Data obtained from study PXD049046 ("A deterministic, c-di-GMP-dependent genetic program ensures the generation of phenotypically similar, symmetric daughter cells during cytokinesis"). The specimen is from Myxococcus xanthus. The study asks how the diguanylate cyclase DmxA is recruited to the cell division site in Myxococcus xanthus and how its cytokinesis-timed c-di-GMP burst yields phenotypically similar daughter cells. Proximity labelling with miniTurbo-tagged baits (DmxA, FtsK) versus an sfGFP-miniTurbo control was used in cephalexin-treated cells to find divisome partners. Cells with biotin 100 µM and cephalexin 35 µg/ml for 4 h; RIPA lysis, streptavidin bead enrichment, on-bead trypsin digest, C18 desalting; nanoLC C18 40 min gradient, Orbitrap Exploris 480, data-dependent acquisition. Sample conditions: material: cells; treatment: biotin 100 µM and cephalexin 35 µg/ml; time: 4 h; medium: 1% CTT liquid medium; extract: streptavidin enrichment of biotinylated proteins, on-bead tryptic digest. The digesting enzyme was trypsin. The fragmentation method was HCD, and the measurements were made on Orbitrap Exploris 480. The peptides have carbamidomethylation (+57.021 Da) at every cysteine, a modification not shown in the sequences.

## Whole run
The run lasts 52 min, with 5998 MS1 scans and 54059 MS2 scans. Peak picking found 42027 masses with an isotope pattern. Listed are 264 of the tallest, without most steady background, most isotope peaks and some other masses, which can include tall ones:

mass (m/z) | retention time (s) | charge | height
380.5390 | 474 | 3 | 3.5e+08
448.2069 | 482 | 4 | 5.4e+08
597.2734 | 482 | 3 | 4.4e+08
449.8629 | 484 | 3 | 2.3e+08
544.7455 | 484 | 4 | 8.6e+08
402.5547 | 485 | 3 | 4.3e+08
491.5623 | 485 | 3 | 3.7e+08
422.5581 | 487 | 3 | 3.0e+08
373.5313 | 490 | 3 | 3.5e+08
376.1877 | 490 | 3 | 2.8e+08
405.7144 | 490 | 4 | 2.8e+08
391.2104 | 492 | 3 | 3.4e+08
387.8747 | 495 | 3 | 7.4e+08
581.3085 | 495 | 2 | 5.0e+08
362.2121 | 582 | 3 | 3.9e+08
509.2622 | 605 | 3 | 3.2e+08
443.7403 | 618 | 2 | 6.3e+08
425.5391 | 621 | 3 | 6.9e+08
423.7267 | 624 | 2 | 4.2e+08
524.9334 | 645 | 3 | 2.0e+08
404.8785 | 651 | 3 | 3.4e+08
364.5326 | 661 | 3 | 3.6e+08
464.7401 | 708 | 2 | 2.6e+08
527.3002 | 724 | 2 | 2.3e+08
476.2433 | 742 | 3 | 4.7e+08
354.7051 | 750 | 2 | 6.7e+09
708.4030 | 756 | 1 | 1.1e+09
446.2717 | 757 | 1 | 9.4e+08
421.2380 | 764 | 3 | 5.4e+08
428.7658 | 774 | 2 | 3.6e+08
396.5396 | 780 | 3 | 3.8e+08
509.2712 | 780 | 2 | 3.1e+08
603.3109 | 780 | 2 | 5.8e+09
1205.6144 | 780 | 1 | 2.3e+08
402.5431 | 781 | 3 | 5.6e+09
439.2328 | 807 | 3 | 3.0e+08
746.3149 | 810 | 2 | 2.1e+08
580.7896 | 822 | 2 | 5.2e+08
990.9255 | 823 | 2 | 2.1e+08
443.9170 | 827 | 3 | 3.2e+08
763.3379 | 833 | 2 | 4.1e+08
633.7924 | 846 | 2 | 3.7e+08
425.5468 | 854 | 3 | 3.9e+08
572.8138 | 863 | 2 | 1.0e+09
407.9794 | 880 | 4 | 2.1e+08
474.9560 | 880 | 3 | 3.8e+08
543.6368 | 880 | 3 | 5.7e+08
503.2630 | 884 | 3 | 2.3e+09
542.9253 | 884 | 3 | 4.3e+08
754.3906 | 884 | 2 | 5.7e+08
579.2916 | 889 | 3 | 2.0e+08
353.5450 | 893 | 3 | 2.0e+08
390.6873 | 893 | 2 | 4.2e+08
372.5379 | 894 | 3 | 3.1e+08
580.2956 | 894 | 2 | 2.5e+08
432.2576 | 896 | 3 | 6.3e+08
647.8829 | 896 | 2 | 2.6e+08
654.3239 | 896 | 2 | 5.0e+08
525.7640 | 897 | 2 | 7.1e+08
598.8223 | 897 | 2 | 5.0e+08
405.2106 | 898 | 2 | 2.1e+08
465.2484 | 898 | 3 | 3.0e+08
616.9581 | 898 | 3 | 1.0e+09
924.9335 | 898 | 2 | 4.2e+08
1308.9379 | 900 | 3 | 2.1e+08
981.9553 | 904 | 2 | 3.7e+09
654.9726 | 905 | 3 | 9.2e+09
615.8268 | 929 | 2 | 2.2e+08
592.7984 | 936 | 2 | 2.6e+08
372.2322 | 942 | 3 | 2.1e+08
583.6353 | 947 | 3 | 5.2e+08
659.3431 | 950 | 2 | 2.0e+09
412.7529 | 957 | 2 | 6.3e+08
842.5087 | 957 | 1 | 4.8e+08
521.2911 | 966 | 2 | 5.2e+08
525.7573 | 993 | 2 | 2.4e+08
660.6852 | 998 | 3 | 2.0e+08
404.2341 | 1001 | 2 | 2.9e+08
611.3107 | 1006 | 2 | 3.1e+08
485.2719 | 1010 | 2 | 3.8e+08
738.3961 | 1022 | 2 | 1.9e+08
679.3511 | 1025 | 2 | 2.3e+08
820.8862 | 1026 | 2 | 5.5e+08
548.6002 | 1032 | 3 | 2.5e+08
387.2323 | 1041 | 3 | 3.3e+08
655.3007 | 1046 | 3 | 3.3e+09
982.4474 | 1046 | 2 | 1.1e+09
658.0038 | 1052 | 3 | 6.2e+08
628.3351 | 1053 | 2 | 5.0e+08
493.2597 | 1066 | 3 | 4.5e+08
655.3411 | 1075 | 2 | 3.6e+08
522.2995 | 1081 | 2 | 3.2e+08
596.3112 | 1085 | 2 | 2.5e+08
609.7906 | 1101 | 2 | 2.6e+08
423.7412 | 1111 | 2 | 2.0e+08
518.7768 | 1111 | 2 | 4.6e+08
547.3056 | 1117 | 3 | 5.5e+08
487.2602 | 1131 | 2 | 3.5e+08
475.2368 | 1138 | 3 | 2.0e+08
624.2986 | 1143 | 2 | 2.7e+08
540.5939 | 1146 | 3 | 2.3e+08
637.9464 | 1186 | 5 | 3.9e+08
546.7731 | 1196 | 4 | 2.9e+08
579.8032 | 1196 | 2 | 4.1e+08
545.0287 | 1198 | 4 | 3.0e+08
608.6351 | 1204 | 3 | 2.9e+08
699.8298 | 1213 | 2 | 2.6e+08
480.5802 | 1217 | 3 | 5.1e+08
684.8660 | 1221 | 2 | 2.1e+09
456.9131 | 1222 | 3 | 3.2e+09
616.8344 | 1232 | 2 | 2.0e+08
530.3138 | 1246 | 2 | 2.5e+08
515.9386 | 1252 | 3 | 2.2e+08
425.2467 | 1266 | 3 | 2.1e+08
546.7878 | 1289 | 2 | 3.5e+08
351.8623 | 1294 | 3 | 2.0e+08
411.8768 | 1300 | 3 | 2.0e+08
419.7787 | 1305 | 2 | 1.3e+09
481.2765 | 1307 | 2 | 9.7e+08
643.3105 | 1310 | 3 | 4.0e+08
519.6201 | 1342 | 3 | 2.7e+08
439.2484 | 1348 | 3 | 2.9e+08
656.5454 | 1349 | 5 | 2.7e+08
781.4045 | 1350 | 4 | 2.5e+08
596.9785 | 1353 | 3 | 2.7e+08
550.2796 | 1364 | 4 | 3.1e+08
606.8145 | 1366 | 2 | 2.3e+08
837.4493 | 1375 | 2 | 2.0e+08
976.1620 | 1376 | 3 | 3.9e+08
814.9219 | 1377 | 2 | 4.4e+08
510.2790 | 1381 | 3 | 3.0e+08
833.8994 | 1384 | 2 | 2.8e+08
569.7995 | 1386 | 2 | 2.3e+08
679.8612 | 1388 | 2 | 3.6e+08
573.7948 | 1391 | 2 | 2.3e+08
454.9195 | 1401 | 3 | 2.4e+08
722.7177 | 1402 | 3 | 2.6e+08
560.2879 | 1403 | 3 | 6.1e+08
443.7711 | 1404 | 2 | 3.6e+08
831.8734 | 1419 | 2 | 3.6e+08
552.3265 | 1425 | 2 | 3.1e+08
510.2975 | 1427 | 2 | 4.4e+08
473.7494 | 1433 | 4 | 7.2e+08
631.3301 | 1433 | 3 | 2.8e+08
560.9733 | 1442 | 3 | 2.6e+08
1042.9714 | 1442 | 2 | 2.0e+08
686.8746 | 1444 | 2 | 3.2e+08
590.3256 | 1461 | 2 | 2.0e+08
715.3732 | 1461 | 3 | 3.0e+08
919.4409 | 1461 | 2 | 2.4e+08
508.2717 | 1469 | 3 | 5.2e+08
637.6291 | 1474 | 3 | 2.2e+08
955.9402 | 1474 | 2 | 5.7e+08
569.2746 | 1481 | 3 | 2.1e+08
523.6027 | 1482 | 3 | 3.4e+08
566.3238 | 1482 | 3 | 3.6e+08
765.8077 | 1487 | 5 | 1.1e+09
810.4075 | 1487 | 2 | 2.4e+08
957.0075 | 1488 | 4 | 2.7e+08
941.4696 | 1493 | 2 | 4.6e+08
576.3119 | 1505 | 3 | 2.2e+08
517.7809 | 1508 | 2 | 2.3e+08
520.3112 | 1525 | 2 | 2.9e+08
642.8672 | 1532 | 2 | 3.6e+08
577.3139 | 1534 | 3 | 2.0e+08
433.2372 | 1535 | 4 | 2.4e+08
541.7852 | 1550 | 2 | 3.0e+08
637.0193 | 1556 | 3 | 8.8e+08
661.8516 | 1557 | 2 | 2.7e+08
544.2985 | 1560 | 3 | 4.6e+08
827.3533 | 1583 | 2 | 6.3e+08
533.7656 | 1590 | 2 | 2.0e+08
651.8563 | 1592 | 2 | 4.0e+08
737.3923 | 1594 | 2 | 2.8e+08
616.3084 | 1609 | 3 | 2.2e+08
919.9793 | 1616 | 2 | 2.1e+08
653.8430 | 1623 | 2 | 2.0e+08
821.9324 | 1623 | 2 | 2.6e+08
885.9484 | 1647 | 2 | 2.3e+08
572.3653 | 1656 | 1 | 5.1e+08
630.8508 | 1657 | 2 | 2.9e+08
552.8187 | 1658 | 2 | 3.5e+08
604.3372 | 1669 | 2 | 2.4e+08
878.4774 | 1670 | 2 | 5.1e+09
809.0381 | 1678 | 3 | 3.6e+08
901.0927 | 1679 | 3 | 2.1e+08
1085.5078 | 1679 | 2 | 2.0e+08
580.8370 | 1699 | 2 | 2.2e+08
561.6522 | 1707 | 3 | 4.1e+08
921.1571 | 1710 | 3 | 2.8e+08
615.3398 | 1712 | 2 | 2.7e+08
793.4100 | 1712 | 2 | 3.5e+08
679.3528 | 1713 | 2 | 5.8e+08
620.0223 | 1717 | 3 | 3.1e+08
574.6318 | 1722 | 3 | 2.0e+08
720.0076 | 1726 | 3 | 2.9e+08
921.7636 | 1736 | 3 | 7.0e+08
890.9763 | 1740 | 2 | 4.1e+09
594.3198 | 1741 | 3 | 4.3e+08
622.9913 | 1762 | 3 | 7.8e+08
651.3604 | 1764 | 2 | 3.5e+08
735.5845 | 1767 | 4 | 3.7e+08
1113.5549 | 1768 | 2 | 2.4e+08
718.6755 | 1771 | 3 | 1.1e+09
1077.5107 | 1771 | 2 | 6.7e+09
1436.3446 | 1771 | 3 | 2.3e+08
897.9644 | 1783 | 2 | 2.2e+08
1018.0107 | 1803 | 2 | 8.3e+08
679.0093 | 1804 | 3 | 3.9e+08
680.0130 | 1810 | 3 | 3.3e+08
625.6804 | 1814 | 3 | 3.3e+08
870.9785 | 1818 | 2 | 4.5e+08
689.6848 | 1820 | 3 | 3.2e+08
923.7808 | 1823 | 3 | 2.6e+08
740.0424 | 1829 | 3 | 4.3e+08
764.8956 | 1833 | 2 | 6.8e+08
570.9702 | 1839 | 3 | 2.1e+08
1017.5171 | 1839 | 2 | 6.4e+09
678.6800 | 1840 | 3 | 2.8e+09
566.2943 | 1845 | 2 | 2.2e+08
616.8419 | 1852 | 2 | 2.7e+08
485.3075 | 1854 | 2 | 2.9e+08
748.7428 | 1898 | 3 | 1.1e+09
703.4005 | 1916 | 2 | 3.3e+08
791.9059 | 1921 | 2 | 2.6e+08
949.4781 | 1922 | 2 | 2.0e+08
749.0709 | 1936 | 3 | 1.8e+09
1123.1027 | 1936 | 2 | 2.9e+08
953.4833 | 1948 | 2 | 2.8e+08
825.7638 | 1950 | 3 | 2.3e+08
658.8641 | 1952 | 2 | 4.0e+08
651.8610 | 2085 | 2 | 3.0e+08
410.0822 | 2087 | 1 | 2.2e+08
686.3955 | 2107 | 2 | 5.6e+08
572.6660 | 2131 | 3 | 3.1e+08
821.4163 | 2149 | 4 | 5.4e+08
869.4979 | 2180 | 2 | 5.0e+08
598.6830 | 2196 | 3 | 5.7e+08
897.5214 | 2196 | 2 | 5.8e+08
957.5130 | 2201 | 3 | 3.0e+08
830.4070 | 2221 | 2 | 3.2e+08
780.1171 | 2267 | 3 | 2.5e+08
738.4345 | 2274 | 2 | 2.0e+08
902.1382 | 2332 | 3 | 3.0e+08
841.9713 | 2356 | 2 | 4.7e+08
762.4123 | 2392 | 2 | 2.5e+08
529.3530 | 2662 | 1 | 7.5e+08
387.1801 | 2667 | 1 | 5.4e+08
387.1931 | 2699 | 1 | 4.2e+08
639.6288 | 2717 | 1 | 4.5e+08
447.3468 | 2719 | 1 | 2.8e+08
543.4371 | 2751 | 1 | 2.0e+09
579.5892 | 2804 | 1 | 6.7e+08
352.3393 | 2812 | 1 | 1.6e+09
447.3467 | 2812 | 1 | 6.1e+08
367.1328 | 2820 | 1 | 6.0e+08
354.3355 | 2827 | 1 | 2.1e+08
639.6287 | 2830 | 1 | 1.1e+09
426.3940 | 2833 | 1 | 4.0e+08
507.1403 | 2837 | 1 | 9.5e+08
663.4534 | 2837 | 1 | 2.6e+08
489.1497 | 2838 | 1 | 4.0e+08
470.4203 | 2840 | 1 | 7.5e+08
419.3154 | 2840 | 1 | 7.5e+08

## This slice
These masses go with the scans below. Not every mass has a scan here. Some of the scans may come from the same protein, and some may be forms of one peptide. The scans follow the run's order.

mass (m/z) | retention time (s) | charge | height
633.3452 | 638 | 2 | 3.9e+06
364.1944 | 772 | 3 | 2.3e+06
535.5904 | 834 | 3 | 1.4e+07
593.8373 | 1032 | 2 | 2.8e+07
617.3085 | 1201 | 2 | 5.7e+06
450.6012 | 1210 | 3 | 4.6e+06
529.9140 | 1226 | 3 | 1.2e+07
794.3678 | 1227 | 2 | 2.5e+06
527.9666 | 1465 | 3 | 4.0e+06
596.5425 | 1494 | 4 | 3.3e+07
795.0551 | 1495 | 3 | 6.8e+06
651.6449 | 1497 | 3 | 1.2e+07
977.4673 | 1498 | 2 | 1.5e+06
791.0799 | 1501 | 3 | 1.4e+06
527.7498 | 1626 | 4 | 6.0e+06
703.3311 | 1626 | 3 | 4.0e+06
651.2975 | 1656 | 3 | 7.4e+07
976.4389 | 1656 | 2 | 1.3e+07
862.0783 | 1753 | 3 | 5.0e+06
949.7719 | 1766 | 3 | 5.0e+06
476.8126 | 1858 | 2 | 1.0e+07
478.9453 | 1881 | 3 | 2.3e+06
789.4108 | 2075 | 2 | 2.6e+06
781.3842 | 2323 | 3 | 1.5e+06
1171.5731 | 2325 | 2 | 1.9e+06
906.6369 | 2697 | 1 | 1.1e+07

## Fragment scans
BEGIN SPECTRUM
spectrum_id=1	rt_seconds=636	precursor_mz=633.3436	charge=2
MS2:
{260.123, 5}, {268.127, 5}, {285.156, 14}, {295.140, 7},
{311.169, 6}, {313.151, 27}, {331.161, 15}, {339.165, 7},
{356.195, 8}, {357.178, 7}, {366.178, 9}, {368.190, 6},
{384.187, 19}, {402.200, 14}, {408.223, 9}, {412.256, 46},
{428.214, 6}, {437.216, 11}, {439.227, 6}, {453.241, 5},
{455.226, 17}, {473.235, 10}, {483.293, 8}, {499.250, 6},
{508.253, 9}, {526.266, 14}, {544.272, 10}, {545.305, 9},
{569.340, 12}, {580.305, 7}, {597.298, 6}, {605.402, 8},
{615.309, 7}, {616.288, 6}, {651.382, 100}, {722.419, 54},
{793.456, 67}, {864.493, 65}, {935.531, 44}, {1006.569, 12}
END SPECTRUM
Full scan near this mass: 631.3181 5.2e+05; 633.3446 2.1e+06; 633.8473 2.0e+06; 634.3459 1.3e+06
Identified fragments:
439.227	y3
793.456	y6
864.493	y7
473.235	b4
384.187	b3-H2O
455.226	b4-H2O
Best match: MNRALQITYR
Chance of being right: 90%
Source protein: RedA (redA, Q5U9F8)

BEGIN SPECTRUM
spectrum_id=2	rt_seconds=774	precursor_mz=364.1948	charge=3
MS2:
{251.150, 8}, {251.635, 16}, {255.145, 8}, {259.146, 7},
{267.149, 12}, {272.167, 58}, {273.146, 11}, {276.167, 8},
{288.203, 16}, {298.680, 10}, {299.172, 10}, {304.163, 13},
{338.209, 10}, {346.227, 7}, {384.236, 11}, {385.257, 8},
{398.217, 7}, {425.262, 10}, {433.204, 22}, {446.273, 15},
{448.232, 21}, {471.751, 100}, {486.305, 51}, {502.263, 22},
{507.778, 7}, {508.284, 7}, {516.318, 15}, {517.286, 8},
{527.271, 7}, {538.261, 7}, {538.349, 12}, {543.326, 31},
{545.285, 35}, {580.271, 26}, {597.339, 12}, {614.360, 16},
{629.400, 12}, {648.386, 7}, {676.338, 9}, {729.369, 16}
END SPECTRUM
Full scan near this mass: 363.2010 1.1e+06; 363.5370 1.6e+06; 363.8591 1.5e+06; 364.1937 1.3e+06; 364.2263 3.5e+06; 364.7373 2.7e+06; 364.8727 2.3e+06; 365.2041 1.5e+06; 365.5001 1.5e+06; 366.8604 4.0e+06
Identified fragments:
288.203	y2
448.232	y3
729.369	y6
471.751	y8^2+
545.285	b5
273.146	b5^2+
527.271	b5-H2O
517.286	a5
398.217	int. GRPS
Best match: FGRPSPCLR at M+1
Chance of being right: 98%
Source protein: Tryptophan halogenase (O52771)

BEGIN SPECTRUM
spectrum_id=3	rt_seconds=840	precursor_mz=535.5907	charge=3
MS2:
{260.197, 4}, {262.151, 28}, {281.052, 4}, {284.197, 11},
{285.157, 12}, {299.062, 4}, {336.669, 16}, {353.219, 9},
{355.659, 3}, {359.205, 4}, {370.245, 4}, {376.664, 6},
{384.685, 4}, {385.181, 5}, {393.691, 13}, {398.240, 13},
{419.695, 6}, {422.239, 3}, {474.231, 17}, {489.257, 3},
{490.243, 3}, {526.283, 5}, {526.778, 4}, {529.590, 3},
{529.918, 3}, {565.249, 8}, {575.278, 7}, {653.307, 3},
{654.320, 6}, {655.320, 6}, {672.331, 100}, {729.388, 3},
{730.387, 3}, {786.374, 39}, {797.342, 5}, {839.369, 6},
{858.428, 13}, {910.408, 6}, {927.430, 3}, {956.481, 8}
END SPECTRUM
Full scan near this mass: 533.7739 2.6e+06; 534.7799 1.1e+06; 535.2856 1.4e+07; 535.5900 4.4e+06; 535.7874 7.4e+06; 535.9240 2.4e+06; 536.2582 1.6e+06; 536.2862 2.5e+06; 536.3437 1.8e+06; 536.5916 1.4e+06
Identified fragments:
565.249	y5
927.430	b8
489.257	b4-H2O
490.243	b4-NH3
653.307	b5-NH3
839.369	b7-NH3
419.695	b7-H2O^2+
910.408	b8-NH3
529.590	precursor-H2O^3+
529.918	precursor-NH3^3+
Best match: QLQHYADALNTHHG
Chance of being right: 60%
Source protein: RedA (redA, Q5U9F8), if the peptide is right

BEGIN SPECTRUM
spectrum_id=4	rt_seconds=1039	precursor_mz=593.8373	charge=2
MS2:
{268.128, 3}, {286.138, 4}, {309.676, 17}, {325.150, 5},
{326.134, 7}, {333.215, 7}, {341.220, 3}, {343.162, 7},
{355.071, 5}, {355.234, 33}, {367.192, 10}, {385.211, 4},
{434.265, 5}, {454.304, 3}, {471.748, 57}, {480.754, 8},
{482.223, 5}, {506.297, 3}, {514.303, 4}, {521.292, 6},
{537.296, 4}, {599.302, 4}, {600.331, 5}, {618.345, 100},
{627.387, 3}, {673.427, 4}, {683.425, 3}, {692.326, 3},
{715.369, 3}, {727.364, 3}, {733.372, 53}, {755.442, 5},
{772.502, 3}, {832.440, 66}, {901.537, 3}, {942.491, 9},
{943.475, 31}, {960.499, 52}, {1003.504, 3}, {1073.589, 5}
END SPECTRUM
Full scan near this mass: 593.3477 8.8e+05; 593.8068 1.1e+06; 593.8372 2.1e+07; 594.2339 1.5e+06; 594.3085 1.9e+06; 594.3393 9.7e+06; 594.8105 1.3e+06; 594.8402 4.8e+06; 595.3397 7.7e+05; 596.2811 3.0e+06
Identified fragments:
333.215	y3
434.265	y4
521.292	y5
618.345	y6
309.676	y6^2+
733.372	y7
367.192	y7^2+
832.440	y8
960.499	y9
480.754	y9^2+
1073.589	y10
537.296	y10^2+
355.234	b3
454.304	b4
600.331	y6-H2O
942.491	y9-H2O
943.475	y9-NH3
471.748	y9-H2O^2+
268.128	int. PST-H2O
286.138	int. PST
341.220	int. LQV
343.162	int. QVD
385.211	int. PSTV
Best match: LLQVDPSTVSK
Chance of being right: 99%
Source protein: Response regulator (BHS09_05610, A0A4Y6AXJ5)

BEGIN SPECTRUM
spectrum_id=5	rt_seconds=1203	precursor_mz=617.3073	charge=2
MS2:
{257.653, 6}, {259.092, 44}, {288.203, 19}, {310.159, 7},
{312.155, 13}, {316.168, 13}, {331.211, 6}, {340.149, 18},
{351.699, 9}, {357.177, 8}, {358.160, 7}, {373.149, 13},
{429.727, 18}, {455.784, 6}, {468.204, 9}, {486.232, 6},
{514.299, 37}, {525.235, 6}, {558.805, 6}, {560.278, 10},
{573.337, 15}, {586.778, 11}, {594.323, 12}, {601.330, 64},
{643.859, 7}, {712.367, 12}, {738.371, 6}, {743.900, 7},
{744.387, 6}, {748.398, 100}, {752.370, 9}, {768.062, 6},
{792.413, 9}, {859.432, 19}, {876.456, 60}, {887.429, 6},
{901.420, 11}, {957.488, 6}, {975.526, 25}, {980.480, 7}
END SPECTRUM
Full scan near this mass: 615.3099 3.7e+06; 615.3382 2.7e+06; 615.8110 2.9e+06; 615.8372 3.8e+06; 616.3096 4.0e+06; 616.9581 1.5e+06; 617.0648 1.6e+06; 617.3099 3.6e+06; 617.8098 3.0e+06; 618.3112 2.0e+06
Identified fragments:
288.203	y2
514.299	y4
601.330	y5
748.398	y6
876.456	y7
975.526	y8
259.092	b2
358.160	b3
859.432	y7-NH3
429.727	y7-H2O^2+
340.149	b3-H2O
468.204	b4-H2O
357.177	int. EVQ
Best match: EEVQFSPELR
Chance of being right: 99%
Source protein: Metallo-beta-lactamase family protein (MXAN_2490, Q1D9G4)

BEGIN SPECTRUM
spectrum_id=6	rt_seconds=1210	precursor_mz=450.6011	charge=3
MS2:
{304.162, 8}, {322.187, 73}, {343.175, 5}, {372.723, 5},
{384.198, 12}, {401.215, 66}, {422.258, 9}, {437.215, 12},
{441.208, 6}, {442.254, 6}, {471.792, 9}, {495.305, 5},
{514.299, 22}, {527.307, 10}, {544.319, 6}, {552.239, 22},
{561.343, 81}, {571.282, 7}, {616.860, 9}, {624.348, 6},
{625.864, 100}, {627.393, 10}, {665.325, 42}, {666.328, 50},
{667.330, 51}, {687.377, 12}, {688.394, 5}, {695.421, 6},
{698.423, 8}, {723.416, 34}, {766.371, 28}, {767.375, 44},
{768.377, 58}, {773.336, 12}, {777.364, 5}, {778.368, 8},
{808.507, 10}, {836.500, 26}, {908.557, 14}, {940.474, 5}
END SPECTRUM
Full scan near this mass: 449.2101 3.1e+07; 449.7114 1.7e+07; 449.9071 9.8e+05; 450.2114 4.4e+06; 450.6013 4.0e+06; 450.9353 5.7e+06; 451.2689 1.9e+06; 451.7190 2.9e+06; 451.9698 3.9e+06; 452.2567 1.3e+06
Identified fragments:
304.162	y2
401.215	y3
514.299	y4
698.423	y6
908.557	y8
561.343	y10^2+
625.864	y11^2+
723.416	b7
836.500	b8
616.860	y11-H2O^2+
695.421	a7
808.507	a8
343.175	int. EGR
Best match: VEGRPIAILPER
Chance of being right: 99%
Source protein: DUF1444 domain-containing protein (MXAN_7048, Q1CWR2)

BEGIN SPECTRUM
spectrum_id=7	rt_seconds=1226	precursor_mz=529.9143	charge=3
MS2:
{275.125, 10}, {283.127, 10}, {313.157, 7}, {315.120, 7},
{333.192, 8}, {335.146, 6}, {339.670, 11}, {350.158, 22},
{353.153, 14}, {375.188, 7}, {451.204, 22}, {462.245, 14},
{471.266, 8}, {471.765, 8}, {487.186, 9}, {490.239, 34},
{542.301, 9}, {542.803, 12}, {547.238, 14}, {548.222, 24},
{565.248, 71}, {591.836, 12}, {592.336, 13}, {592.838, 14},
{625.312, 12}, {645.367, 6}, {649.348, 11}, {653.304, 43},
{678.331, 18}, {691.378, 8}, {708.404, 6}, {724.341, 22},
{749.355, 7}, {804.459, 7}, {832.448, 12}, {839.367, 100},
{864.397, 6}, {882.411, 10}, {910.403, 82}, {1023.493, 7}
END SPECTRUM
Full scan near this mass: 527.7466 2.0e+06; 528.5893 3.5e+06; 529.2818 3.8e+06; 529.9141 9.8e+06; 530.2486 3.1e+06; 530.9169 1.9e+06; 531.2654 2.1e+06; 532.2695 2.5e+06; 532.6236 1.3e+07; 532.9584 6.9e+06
Identified fragments:
350.158	y3
451.204	y4
565.248	y5
283.127	y5^2+
678.331	y6
339.670	y6^2+
375.188	y7^2+
864.397	y8
490.239	b4
653.304	b5
724.341	b6
839.367	b7
910.403	b8
1023.493	b9
547.238	y5-H2O
548.222	y5-NH3
462.245	a4
625.312	a5
882.411	a8
275.125	int. HH
Best match: [Gln->pyro-Glu]-QLQHYADALNTHHG
Chance of being right: 99%
Source protein: RedA (redA, Q5U9F8)

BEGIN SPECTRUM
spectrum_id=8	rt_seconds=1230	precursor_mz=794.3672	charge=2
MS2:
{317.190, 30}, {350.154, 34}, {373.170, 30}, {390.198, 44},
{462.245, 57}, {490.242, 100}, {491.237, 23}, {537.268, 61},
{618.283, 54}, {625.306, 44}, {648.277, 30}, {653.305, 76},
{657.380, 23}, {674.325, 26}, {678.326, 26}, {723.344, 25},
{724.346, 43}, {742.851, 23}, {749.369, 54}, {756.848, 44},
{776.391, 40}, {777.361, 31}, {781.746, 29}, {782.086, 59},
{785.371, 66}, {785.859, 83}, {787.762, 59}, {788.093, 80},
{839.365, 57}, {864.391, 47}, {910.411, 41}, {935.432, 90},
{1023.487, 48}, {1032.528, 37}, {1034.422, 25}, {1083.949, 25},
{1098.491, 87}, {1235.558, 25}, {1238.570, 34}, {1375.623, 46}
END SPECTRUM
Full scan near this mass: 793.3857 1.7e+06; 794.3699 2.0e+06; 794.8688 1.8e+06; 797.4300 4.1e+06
The same neutral mass as scan 7, at another charge and at about the same time. The peaks in common include that scan's b5, b6, b7, b8, b9, y3, y6 and y8.
Identified fragments:
350.154	y3
678.326	y6
749.369	y7
864.391	y8
935.432	y9
1098.491	y10
1235.558	y11
618.283	y11^2+
490.242	b4
653.305	b5
724.346	b6
839.365	b7
910.411	b8
1023.487	b9
1238.570	b11
1375.623	b12
756.848	b13^2+
462.245	a4
625.306	a5
785.371	precursor-H2O^2+
785.859	precursor-NH3^2+
Best match: [Gln->pyro-Glu]-QLQHYADALNTHHG
Chance of being right: 99%
Source protein: RedA (redA, Q5U9F8)

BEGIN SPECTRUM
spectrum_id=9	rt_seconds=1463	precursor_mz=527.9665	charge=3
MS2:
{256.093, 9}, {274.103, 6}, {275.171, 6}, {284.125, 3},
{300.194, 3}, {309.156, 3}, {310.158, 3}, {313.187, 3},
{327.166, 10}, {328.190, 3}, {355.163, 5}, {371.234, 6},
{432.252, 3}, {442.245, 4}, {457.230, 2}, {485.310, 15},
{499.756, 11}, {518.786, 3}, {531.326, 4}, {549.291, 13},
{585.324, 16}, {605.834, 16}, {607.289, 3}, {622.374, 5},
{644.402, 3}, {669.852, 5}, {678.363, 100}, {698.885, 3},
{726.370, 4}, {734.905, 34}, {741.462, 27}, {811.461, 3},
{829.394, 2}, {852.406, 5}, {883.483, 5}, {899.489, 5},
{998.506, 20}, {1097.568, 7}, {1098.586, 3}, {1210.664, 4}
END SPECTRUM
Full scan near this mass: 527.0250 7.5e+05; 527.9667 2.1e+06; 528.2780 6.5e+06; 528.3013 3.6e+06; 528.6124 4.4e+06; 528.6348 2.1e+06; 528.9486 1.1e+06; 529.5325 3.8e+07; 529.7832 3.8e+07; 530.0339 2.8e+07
Identified fragments:
899.489	y8
585.324	y10^2+
678.363	y11^2+
734.905	y12^2+
669.852	y11-NH3^2+
457.230	int. WNR
Best match: ILWNRPNSALLER
Chance of being right: 90%
Source protein: Tryptophan halogenase (O52771)

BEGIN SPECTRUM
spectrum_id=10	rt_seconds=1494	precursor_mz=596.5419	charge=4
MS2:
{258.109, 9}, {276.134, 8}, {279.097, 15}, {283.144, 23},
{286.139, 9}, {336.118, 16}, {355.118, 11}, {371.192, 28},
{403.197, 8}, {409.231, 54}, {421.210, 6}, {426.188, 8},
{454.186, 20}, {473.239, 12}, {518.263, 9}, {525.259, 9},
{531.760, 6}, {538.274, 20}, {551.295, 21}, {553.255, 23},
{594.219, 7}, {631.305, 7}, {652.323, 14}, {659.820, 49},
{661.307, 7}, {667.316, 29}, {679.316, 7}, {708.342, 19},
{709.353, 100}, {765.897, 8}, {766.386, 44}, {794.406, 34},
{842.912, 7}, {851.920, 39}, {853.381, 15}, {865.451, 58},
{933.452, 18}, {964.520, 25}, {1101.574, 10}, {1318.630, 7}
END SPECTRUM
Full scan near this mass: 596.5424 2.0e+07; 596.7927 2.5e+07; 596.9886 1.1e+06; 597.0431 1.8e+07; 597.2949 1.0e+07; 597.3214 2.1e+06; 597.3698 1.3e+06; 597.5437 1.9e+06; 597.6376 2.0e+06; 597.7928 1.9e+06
Identified fragments:
409.231	y3
538.274	y4
667.316	y5
766.386	y6
865.451	y7
964.520	y8
1101.574	y9
551.295	y9^2+
631.305	y10^2+
421.210	y10^3+
1318.630	y11
659.820	y11^2+
709.353	y12^2+
473.239	y12^3+
765.897	y13^2+
794.406	y14^2+
851.920	y15^2+
933.452	y16^2+
371.192	b3
518.263	b4
853.381	b7
842.912	y15-H2O^2+
258.109	int. EQ
276.134	int. QF
279.097	int. YD
286.139	int. DGI
336.118	int. YDG
355.118	int. GCH
454.186	int. VGCH
Best match: LEQFYDGIVGCHVVVEEPHR
Chance of being right: 99%
Source protein: RedA (redA, Q5U9F8)

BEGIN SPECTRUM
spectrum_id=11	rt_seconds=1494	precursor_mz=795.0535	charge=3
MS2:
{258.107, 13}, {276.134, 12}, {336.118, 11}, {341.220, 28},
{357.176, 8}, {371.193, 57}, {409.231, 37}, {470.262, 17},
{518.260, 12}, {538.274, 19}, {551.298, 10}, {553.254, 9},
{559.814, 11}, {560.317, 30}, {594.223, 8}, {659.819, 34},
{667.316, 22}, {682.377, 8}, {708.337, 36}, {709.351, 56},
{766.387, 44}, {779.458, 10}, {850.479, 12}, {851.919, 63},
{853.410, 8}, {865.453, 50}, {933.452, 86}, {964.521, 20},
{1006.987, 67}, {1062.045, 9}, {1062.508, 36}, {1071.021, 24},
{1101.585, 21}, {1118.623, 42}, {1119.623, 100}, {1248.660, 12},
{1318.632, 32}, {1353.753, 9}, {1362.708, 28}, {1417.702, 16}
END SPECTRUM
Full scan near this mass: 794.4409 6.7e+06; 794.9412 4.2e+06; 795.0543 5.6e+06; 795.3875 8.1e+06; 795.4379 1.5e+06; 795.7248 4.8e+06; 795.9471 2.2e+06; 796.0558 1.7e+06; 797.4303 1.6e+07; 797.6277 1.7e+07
The same neutral mass as scan 10, at another charge and at about the same time. Shared peaks include scan 10's y8, y9, y9^2+, y11, y11^2+, y12^2+, y15^2+ and y16^2+.
Identified fragments:
409.231	y3
538.274	y4
667.316	y5
766.387	y6
865.453	y7
964.521	y8
1101.585	y9
551.298	y9^2+
1318.632	y11
659.819	y11^2+
1417.702	y12
709.351	y12^2+
851.919	y15^2+
933.452	y16^2+
1006.987	y17^2+
1071.021	y18^2+
371.193	b3
518.260	b4
1062.508	y18-NH3^2+
258.107	int. EQ
276.134	int. QF
336.118	int. YDG
Best match: LEQFYDGIVGCHVVVEEPHR
Chance of being right: 99%
Source protein: RedA (redA, Q5U9F8)

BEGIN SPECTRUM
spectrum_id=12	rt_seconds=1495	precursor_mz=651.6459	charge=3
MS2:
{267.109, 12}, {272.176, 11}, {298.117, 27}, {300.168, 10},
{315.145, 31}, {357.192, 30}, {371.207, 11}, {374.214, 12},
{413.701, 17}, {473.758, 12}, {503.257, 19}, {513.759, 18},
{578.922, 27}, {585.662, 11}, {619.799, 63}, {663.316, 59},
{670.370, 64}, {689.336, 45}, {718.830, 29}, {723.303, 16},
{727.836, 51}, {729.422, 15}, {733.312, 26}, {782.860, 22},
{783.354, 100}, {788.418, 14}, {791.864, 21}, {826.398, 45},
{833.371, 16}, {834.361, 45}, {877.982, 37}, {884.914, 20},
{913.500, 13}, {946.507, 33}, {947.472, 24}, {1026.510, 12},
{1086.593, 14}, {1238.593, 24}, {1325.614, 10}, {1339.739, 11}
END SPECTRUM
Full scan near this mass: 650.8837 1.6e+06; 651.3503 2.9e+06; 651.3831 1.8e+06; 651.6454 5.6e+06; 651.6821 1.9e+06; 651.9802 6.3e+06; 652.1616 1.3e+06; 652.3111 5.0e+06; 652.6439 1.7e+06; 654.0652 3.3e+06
Identified fragments:
374.214	y3
503.257	y4
689.336	y5
826.398	y6
413.701	y6^2+
1026.510	y8
513.759	y8^2+
1238.593	y10
619.799	y10^2+
1325.614	y11
663.316	y11^2+
727.836	y12^2+
791.864	y13^2+
371.207	b3
357.192	y3-NH3
718.830	y12-H2O^2+
782.860	y13-H2O^2+
783.354	y13-NH3^2+
272.176	int. LW-CO
300.168	int. LW
315.145	int. WQ
Best match: ALWQESPDSLHWEQAR
Chance of being right: 99%
Source protein: DUF1444 domain-containing protein (MXAN_7048, Q1CWR2)

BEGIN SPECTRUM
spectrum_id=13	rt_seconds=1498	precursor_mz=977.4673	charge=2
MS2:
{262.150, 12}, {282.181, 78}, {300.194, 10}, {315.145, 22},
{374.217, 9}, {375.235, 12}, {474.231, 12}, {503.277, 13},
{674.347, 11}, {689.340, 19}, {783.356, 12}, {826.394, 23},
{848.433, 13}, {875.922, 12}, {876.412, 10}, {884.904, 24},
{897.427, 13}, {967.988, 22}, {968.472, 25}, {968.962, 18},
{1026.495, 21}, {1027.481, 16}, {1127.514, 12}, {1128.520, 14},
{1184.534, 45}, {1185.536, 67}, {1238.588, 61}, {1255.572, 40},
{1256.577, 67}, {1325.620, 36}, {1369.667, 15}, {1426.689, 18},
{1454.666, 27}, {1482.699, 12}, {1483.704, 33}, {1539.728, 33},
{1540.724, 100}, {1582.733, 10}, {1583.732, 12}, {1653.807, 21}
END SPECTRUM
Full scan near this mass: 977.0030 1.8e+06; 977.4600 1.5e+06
Identified fragments:
374.217	y3
689.340	y5
826.394	y6
1238.588	y10
1325.620	y11
1454.666	y12
1582.733	y13
884.904	y14^2+
783.356	y13-NH3^2+
1583.732	y13 13C
Best match: ALWQESPDSLHWEQAR at M+1
Chance of being right: 99%
Source protein: DUF1444 domain-containing protein (MXAN_7048, Q1CWR2)

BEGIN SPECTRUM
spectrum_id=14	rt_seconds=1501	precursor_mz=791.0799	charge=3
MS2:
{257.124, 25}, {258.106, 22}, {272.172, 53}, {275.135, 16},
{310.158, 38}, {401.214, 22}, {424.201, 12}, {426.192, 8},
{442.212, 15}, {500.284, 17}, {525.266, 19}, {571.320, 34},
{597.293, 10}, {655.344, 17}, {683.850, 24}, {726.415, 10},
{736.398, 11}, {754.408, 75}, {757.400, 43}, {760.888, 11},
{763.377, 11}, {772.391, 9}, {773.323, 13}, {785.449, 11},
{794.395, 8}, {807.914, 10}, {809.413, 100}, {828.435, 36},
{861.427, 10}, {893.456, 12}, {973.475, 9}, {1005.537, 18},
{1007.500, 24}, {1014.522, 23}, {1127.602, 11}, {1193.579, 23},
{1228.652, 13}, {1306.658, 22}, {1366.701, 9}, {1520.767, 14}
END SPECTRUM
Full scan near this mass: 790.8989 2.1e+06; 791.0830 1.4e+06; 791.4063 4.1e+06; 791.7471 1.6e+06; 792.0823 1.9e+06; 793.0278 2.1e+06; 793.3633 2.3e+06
Identified fragments:
272.172	y2
401.214	y3
500.284	y4
571.320	y5
757.400	y6
828.435	y7
1366.701	y10
683.850	y10^2+
1520.767	y12
760.888	y12^2+
809.413	y13^2+
655.344	b7
754.408	b8
1005.537	b11
807.914	b15^2+
736.398	b8-H2O
726.415	a8
258.106	int. AGE
424.201	int. SK[Biotin]-H2O
442.212	int. SK[Biotin]
525.266	int. PAAGEV
Best match: KTPAAGEVPPGPSK[Biotin]AWAVEPR
Chance of being right: 90%
Source protein: DUF1444 domain-containing protein (MXAN_7048, Q1CWR2)

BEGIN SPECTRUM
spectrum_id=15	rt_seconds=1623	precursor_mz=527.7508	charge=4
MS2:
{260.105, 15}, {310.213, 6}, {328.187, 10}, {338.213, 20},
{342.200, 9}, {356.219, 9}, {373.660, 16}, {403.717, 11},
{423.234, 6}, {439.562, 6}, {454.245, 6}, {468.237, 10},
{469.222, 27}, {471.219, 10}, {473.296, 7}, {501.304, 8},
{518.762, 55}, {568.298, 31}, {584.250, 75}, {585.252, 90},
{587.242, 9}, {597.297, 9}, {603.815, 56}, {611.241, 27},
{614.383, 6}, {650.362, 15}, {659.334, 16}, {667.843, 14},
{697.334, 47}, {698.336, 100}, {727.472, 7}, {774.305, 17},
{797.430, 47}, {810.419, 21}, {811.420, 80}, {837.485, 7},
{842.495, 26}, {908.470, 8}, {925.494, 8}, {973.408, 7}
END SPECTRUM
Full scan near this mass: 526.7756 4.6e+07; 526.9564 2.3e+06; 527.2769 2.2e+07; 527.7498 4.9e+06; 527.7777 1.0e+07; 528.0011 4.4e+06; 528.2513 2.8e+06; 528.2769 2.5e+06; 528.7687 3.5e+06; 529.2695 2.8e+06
Identified fragments:
473.296	y4
403.717	y7^2+
468.237	y8^2+
518.762	y9^2+
568.298	y10^2+
603.815	y11^2+
667.843	y12^2+
611.241	b6
774.305	b7
973.408	b9
659.334	y12-NH3^2+
Best match: TGHEDAYQAVTEAFDAARR
Chance of being right: 90%
Source protein: RedA (redA, Q5U9F8)
Likely also present: ELLLDMYR, 2+, precursor 526.78. Ions: b3 356.219, y3 469.222, y4 584.250, y5 697.334, y6 810.419

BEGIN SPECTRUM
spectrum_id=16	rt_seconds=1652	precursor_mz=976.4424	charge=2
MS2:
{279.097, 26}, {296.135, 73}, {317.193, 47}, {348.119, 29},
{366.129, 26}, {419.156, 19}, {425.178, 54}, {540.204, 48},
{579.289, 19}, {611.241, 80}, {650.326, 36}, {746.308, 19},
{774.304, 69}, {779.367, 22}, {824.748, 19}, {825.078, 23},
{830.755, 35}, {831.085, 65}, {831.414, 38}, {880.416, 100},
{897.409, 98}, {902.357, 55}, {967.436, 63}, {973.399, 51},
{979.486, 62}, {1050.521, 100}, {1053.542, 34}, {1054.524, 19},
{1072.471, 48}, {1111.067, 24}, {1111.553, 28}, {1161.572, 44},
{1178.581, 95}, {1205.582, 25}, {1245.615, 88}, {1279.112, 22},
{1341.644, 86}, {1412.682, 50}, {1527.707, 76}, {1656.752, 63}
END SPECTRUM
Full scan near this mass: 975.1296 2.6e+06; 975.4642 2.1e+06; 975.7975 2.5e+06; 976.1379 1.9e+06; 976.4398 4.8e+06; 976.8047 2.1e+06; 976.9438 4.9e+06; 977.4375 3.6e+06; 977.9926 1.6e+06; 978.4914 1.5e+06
Against scan 15, the neutral mass is about 156.10 Da lighter. Shared peaks include that scan's b6, b7 and b9. Shifted by that mass: that scan's y4 to 317.193 (y3 here).
Identified fragments:
317.193	y3
579.289	y5
650.326	y6
779.367	y7
880.416	y8
979.486	y9
1050.521	y10
1178.581	y11
1341.644	y12
1412.682	y13
1527.707	y14
1656.752	y15
897.409	y16^2+
296.135	b3
425.178	b4
540.204	b5
611.241	b6
774.304	b7
902.357	b8
973.399	b9
1072.471	b10
746.308	a7
967.436	precursor-H2O^2+
Best match: TGHEDAYQAVTEAFDAAR
Chance of being right: 99%
Source protein: RedA (redA, Q5U9F8)

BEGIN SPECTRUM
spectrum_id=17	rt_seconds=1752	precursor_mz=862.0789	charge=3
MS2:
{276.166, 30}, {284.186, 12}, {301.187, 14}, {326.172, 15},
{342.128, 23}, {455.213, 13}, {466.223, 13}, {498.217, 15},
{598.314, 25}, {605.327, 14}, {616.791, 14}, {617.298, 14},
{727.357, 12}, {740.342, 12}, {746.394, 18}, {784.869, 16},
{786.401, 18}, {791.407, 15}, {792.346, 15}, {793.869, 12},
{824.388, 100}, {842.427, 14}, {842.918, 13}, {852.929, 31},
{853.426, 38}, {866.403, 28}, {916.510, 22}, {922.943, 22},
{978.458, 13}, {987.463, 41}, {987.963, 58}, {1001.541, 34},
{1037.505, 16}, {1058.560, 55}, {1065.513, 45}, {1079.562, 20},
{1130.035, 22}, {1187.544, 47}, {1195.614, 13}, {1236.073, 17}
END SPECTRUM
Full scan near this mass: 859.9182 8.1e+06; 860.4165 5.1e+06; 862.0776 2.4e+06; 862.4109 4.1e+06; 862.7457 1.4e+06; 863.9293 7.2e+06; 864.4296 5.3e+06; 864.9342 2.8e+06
Identified fragments:
276.166	y2
605.327	y5
791.407	y6
1001.541	y8
1058.560	y9
1195.614	y10
598.314	y10^2+
727.357	y12^2+
784.869	y13^2+
866.403	y14^2+
922.943	y15^2+
987.463	y16^2+
1065.513	y18^2+
1130.035	y19^2+
1187.544	y20^2+
1236.073	y21^2+
824.388	y21^3+
326.172	b3
455.213	b4
740.342	b7
853.426	b8
792.346	b14^2+
978.458	y16-H2O^2+
342.128	int. PDE
498.217	int. PDEGV
987.963	y16^2+ 13C
Best match: LPDEGVELYDEEHGPLWTVETR
Chance of being right: 99%
Source protein: DUF1444 domain-containing protein (MXAN_7048, Q1CWR2)

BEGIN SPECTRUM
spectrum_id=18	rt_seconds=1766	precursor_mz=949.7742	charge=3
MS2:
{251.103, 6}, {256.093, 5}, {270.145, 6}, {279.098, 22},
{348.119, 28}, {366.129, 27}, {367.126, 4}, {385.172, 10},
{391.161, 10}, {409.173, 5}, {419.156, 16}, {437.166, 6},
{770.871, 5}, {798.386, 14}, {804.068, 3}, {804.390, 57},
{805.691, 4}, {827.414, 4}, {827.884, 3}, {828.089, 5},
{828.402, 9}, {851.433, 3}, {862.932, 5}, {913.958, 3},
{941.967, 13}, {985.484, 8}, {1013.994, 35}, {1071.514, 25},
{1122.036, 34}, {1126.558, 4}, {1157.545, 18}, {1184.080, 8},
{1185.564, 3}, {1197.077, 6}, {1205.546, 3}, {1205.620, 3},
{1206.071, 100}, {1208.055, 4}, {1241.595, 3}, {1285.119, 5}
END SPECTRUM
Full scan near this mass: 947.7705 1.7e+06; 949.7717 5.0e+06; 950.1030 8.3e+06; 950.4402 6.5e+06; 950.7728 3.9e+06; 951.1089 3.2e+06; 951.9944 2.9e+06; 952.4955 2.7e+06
Identified fragments: -
Best match: no reliable match

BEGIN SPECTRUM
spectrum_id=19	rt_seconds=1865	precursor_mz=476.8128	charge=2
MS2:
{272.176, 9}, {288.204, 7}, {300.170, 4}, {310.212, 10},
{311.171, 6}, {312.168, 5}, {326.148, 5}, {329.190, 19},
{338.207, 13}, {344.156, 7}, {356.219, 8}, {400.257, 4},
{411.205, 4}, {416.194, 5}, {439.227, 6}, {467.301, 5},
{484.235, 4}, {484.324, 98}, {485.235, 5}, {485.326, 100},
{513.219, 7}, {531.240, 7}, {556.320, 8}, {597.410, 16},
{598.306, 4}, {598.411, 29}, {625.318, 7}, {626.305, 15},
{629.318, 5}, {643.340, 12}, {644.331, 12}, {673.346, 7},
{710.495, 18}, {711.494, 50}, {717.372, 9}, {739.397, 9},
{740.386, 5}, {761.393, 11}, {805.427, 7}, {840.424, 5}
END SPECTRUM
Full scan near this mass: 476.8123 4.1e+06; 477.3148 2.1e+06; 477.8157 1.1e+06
Identified fragments:
288.204	y2
484.324	y4
597.410	y5
710.495	y6
356.219	b3
467.301	y4-NH3
338.207	b3-H2O
310.212	int. LPV
Best match: ELLLPVLR
Chance of being right: 99%
Source protein: DUF1444 domain-containing protein (MXAN_7048, Q1CWR2)

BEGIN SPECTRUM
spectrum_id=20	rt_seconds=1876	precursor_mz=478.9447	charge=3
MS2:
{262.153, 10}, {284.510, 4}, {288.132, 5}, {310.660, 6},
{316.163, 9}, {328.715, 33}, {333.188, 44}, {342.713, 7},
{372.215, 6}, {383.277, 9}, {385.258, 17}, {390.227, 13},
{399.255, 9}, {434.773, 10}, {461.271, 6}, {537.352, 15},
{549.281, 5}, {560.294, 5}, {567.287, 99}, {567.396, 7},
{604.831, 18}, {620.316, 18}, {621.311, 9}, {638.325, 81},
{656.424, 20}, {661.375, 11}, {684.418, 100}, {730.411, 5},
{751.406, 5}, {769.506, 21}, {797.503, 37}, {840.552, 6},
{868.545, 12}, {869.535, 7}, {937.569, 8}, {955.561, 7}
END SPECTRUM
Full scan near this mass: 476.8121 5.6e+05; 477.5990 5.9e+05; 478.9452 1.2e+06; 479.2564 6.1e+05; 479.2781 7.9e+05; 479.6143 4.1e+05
Identified fragments:
262.153	y2
333.188	y3
567.287	y5
638.325	y6
751.406	y7
604.831	y11^2+
661.375	y12^2+
383.277	b3
537.352	b5
684.418	b6
342.713	b6^2+
797.503	b7
399.255	b7^2+
868.545	b8
434.773	b8^2+
316.163	y3-NH3
549.281	y5-H2O
620.316	y6-H2O
310.660	y6-H2O^2+
937.569	b9-H2O
656.424	a6
769.506	a7
Best match: LLRPGFLASFASR
Chance of being right: 99%
Source protein: DUF1444 domain-containing protein (MXAN_7048, Q1CWR2)

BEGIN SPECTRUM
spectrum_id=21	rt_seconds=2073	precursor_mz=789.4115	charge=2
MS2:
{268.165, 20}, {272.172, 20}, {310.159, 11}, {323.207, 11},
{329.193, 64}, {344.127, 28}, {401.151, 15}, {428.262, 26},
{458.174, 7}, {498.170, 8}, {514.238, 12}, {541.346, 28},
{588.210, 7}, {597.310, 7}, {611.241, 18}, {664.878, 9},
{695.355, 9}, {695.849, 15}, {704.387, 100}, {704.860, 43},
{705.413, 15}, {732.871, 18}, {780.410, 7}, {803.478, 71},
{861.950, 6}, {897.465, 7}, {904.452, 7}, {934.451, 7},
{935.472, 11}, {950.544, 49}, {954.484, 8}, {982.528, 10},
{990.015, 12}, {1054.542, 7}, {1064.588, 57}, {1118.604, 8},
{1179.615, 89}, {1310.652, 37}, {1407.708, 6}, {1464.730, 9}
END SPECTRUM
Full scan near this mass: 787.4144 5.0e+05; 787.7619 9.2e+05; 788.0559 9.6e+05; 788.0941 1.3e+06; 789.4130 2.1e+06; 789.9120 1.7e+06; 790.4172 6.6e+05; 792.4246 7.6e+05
Identified fragments:
272.172	y2
329.193	y3
428.262	y4
541.346	y5
803.478	y7
950.544	y8
1064.588	y9
1179.615	y10
1310.652	y11
1407.708	y12
1464.730	y13
732.871	y13^2+
268.165	b3
514.238	b5
695.355	y12-H2O^2+
695.849	y12-NH3^2+
780.410	precursor-H2O^2+
344.127	int. PMD
401.151	int. GPMD
458.174	int. PMDN
Best match: LGPMDNFVYLVGPR
Chance of being right: 99%
Source protein: Metallo-beta-lactamase family protein (MXAN_2490, Q1D9G4)

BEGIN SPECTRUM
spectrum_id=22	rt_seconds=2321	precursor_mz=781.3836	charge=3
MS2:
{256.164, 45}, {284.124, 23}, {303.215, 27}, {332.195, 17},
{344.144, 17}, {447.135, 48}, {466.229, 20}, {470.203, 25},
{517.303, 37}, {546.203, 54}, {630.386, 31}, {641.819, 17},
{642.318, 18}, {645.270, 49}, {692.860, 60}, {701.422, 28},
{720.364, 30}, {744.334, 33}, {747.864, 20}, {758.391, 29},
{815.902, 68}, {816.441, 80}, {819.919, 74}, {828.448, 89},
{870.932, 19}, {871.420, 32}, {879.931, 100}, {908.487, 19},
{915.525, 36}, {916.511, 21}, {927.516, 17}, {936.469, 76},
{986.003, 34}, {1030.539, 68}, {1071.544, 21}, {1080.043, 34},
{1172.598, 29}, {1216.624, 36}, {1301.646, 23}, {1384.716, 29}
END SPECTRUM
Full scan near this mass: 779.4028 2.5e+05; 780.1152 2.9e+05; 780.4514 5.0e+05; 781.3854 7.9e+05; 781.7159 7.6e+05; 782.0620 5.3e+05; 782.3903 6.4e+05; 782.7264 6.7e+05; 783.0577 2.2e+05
Identified fragments:
517.303	y5
630.386	y6
701.422	y7
816.441	y8
915.525	y9
1030.539	y10
1216.624	y11
1384.716	y13
692.860	y13^2+
447.135	b4
546.203	b5
645.270	b6
744.334	b7
256.164	int. AIA
284.124	int. DPA
344.144	int. DEV
470.203	int. DPAW
Best match: DSDEVVVVDPAWDVDAIAEAVK
Chance of being right: 99%
Source protein: Metallo-beta-lactamase family protein (MXAN_2490, Q1D9G4)

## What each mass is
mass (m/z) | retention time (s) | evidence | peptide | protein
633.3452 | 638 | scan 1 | MNRALQITYR | redA
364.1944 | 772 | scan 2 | FGRPSPCLR at M+1 | Tryptophan halogenase (O52771)
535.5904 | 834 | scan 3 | QLQHYADALNTHHG (uncertain) | redA, if the peptide is right
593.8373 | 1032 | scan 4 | LLQVDPSTVSK | Response regulator (A0A4Y6AXJ5)
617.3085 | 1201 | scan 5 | EEVQFSPELR | Metallo-beta-lactamase family protein (Q1D9G4)
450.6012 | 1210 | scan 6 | VEGRPIAILPER | DUF1444 domain-containing protein (Q1CWR2)
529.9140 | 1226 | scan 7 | [Gln->pyro-Glu]-QLQHYADALNTHHG | redA
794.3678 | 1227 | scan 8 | [Gln->pyro-Glu]-QLQHYADALNTHHG | redA
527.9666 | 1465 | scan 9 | ILWNRPNSALLER | Tryptophan halogenase (O52771)
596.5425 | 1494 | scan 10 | LEQFYDGIVGCHVVVEEPHR | redA
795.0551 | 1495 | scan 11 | LEQFYDGIVGCHVVVEEPHR | redA
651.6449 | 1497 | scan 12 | ALWQESPDSLHWEQAR | DUF1444 domain-containing protein (Q1CWR2)
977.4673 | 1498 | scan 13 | ALWQESPDSLHWEQAR at M+1 | DUF1444 domain-containing protein (Q1CWR2)
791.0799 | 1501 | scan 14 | KTPAAGEVPPGPSK[Biotin]AWAVEPR | DUF1444 domain-containing protein (Q1CWR2)
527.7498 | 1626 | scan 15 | TGHEDAYQAVTEAFDAARR | redA
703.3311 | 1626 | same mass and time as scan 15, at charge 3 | TGHEDAYQAVTEAFDAARR | redA
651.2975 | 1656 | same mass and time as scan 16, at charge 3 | TGHEDAYQAVTEAFDAAR | redA
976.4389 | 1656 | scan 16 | TGHEDAYQAVTEAFDAAR | redA
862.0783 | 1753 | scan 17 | LPDEGVELYDEEHGPLWTVETR | DUF1444 domain-containing protein (Q1CWR2)
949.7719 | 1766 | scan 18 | unlabelled | -
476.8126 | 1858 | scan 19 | ELLLPVLR | DUF1444 domain-containing protein (Q1CWR2)
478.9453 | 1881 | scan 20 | LLRPGFLASFASR | DUF1444 domain-containing protein (Q1CWR2)
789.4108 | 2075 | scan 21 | LGPMDNFVYLVGPR | Metallo-beta-lactamase family protein (Q1D9G4)
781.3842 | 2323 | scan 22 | DSDEVVVVDPAWDVDAIAEAVK | Metallo-beta-lactamase family protein (Q1D9G4)
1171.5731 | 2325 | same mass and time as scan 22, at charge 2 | DSDEVVVVDPAWDVDAIAEAVK | Metallo-beta-lactamase family protein (Q1D9G4)
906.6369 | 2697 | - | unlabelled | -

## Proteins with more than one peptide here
- Scans 1, 7, 8, 10, 11, 15 and 16: 5 peptides of RedA (redA, Q5U9F8). These scans cover residues 62-71, 90-109 and 140-172 of its 172 residues. Scan 3 may belong here too.
- Scans 2 and 9: 2 peptides of Tryptophan halogenase (O52771). These scans cover residues 230-238 and 252-264 of its 299 residues.
- Scans 5, 21 and 22: 3 peptides of Metallo-beta-lactamase family protein (MXAN_2490, Q1D9G4). These scans cover residues 11-46 and 84-93 of its 218 residues.
- Scans 6, 12, 13, 14, 17, 19 and 20: 6 peptides of DUF1444 domain-containing protein (MXAN_7048, Q1CWR2). These scans cover residues 33-53, 120-143, 211-232 and 240-264 of its 455 residues.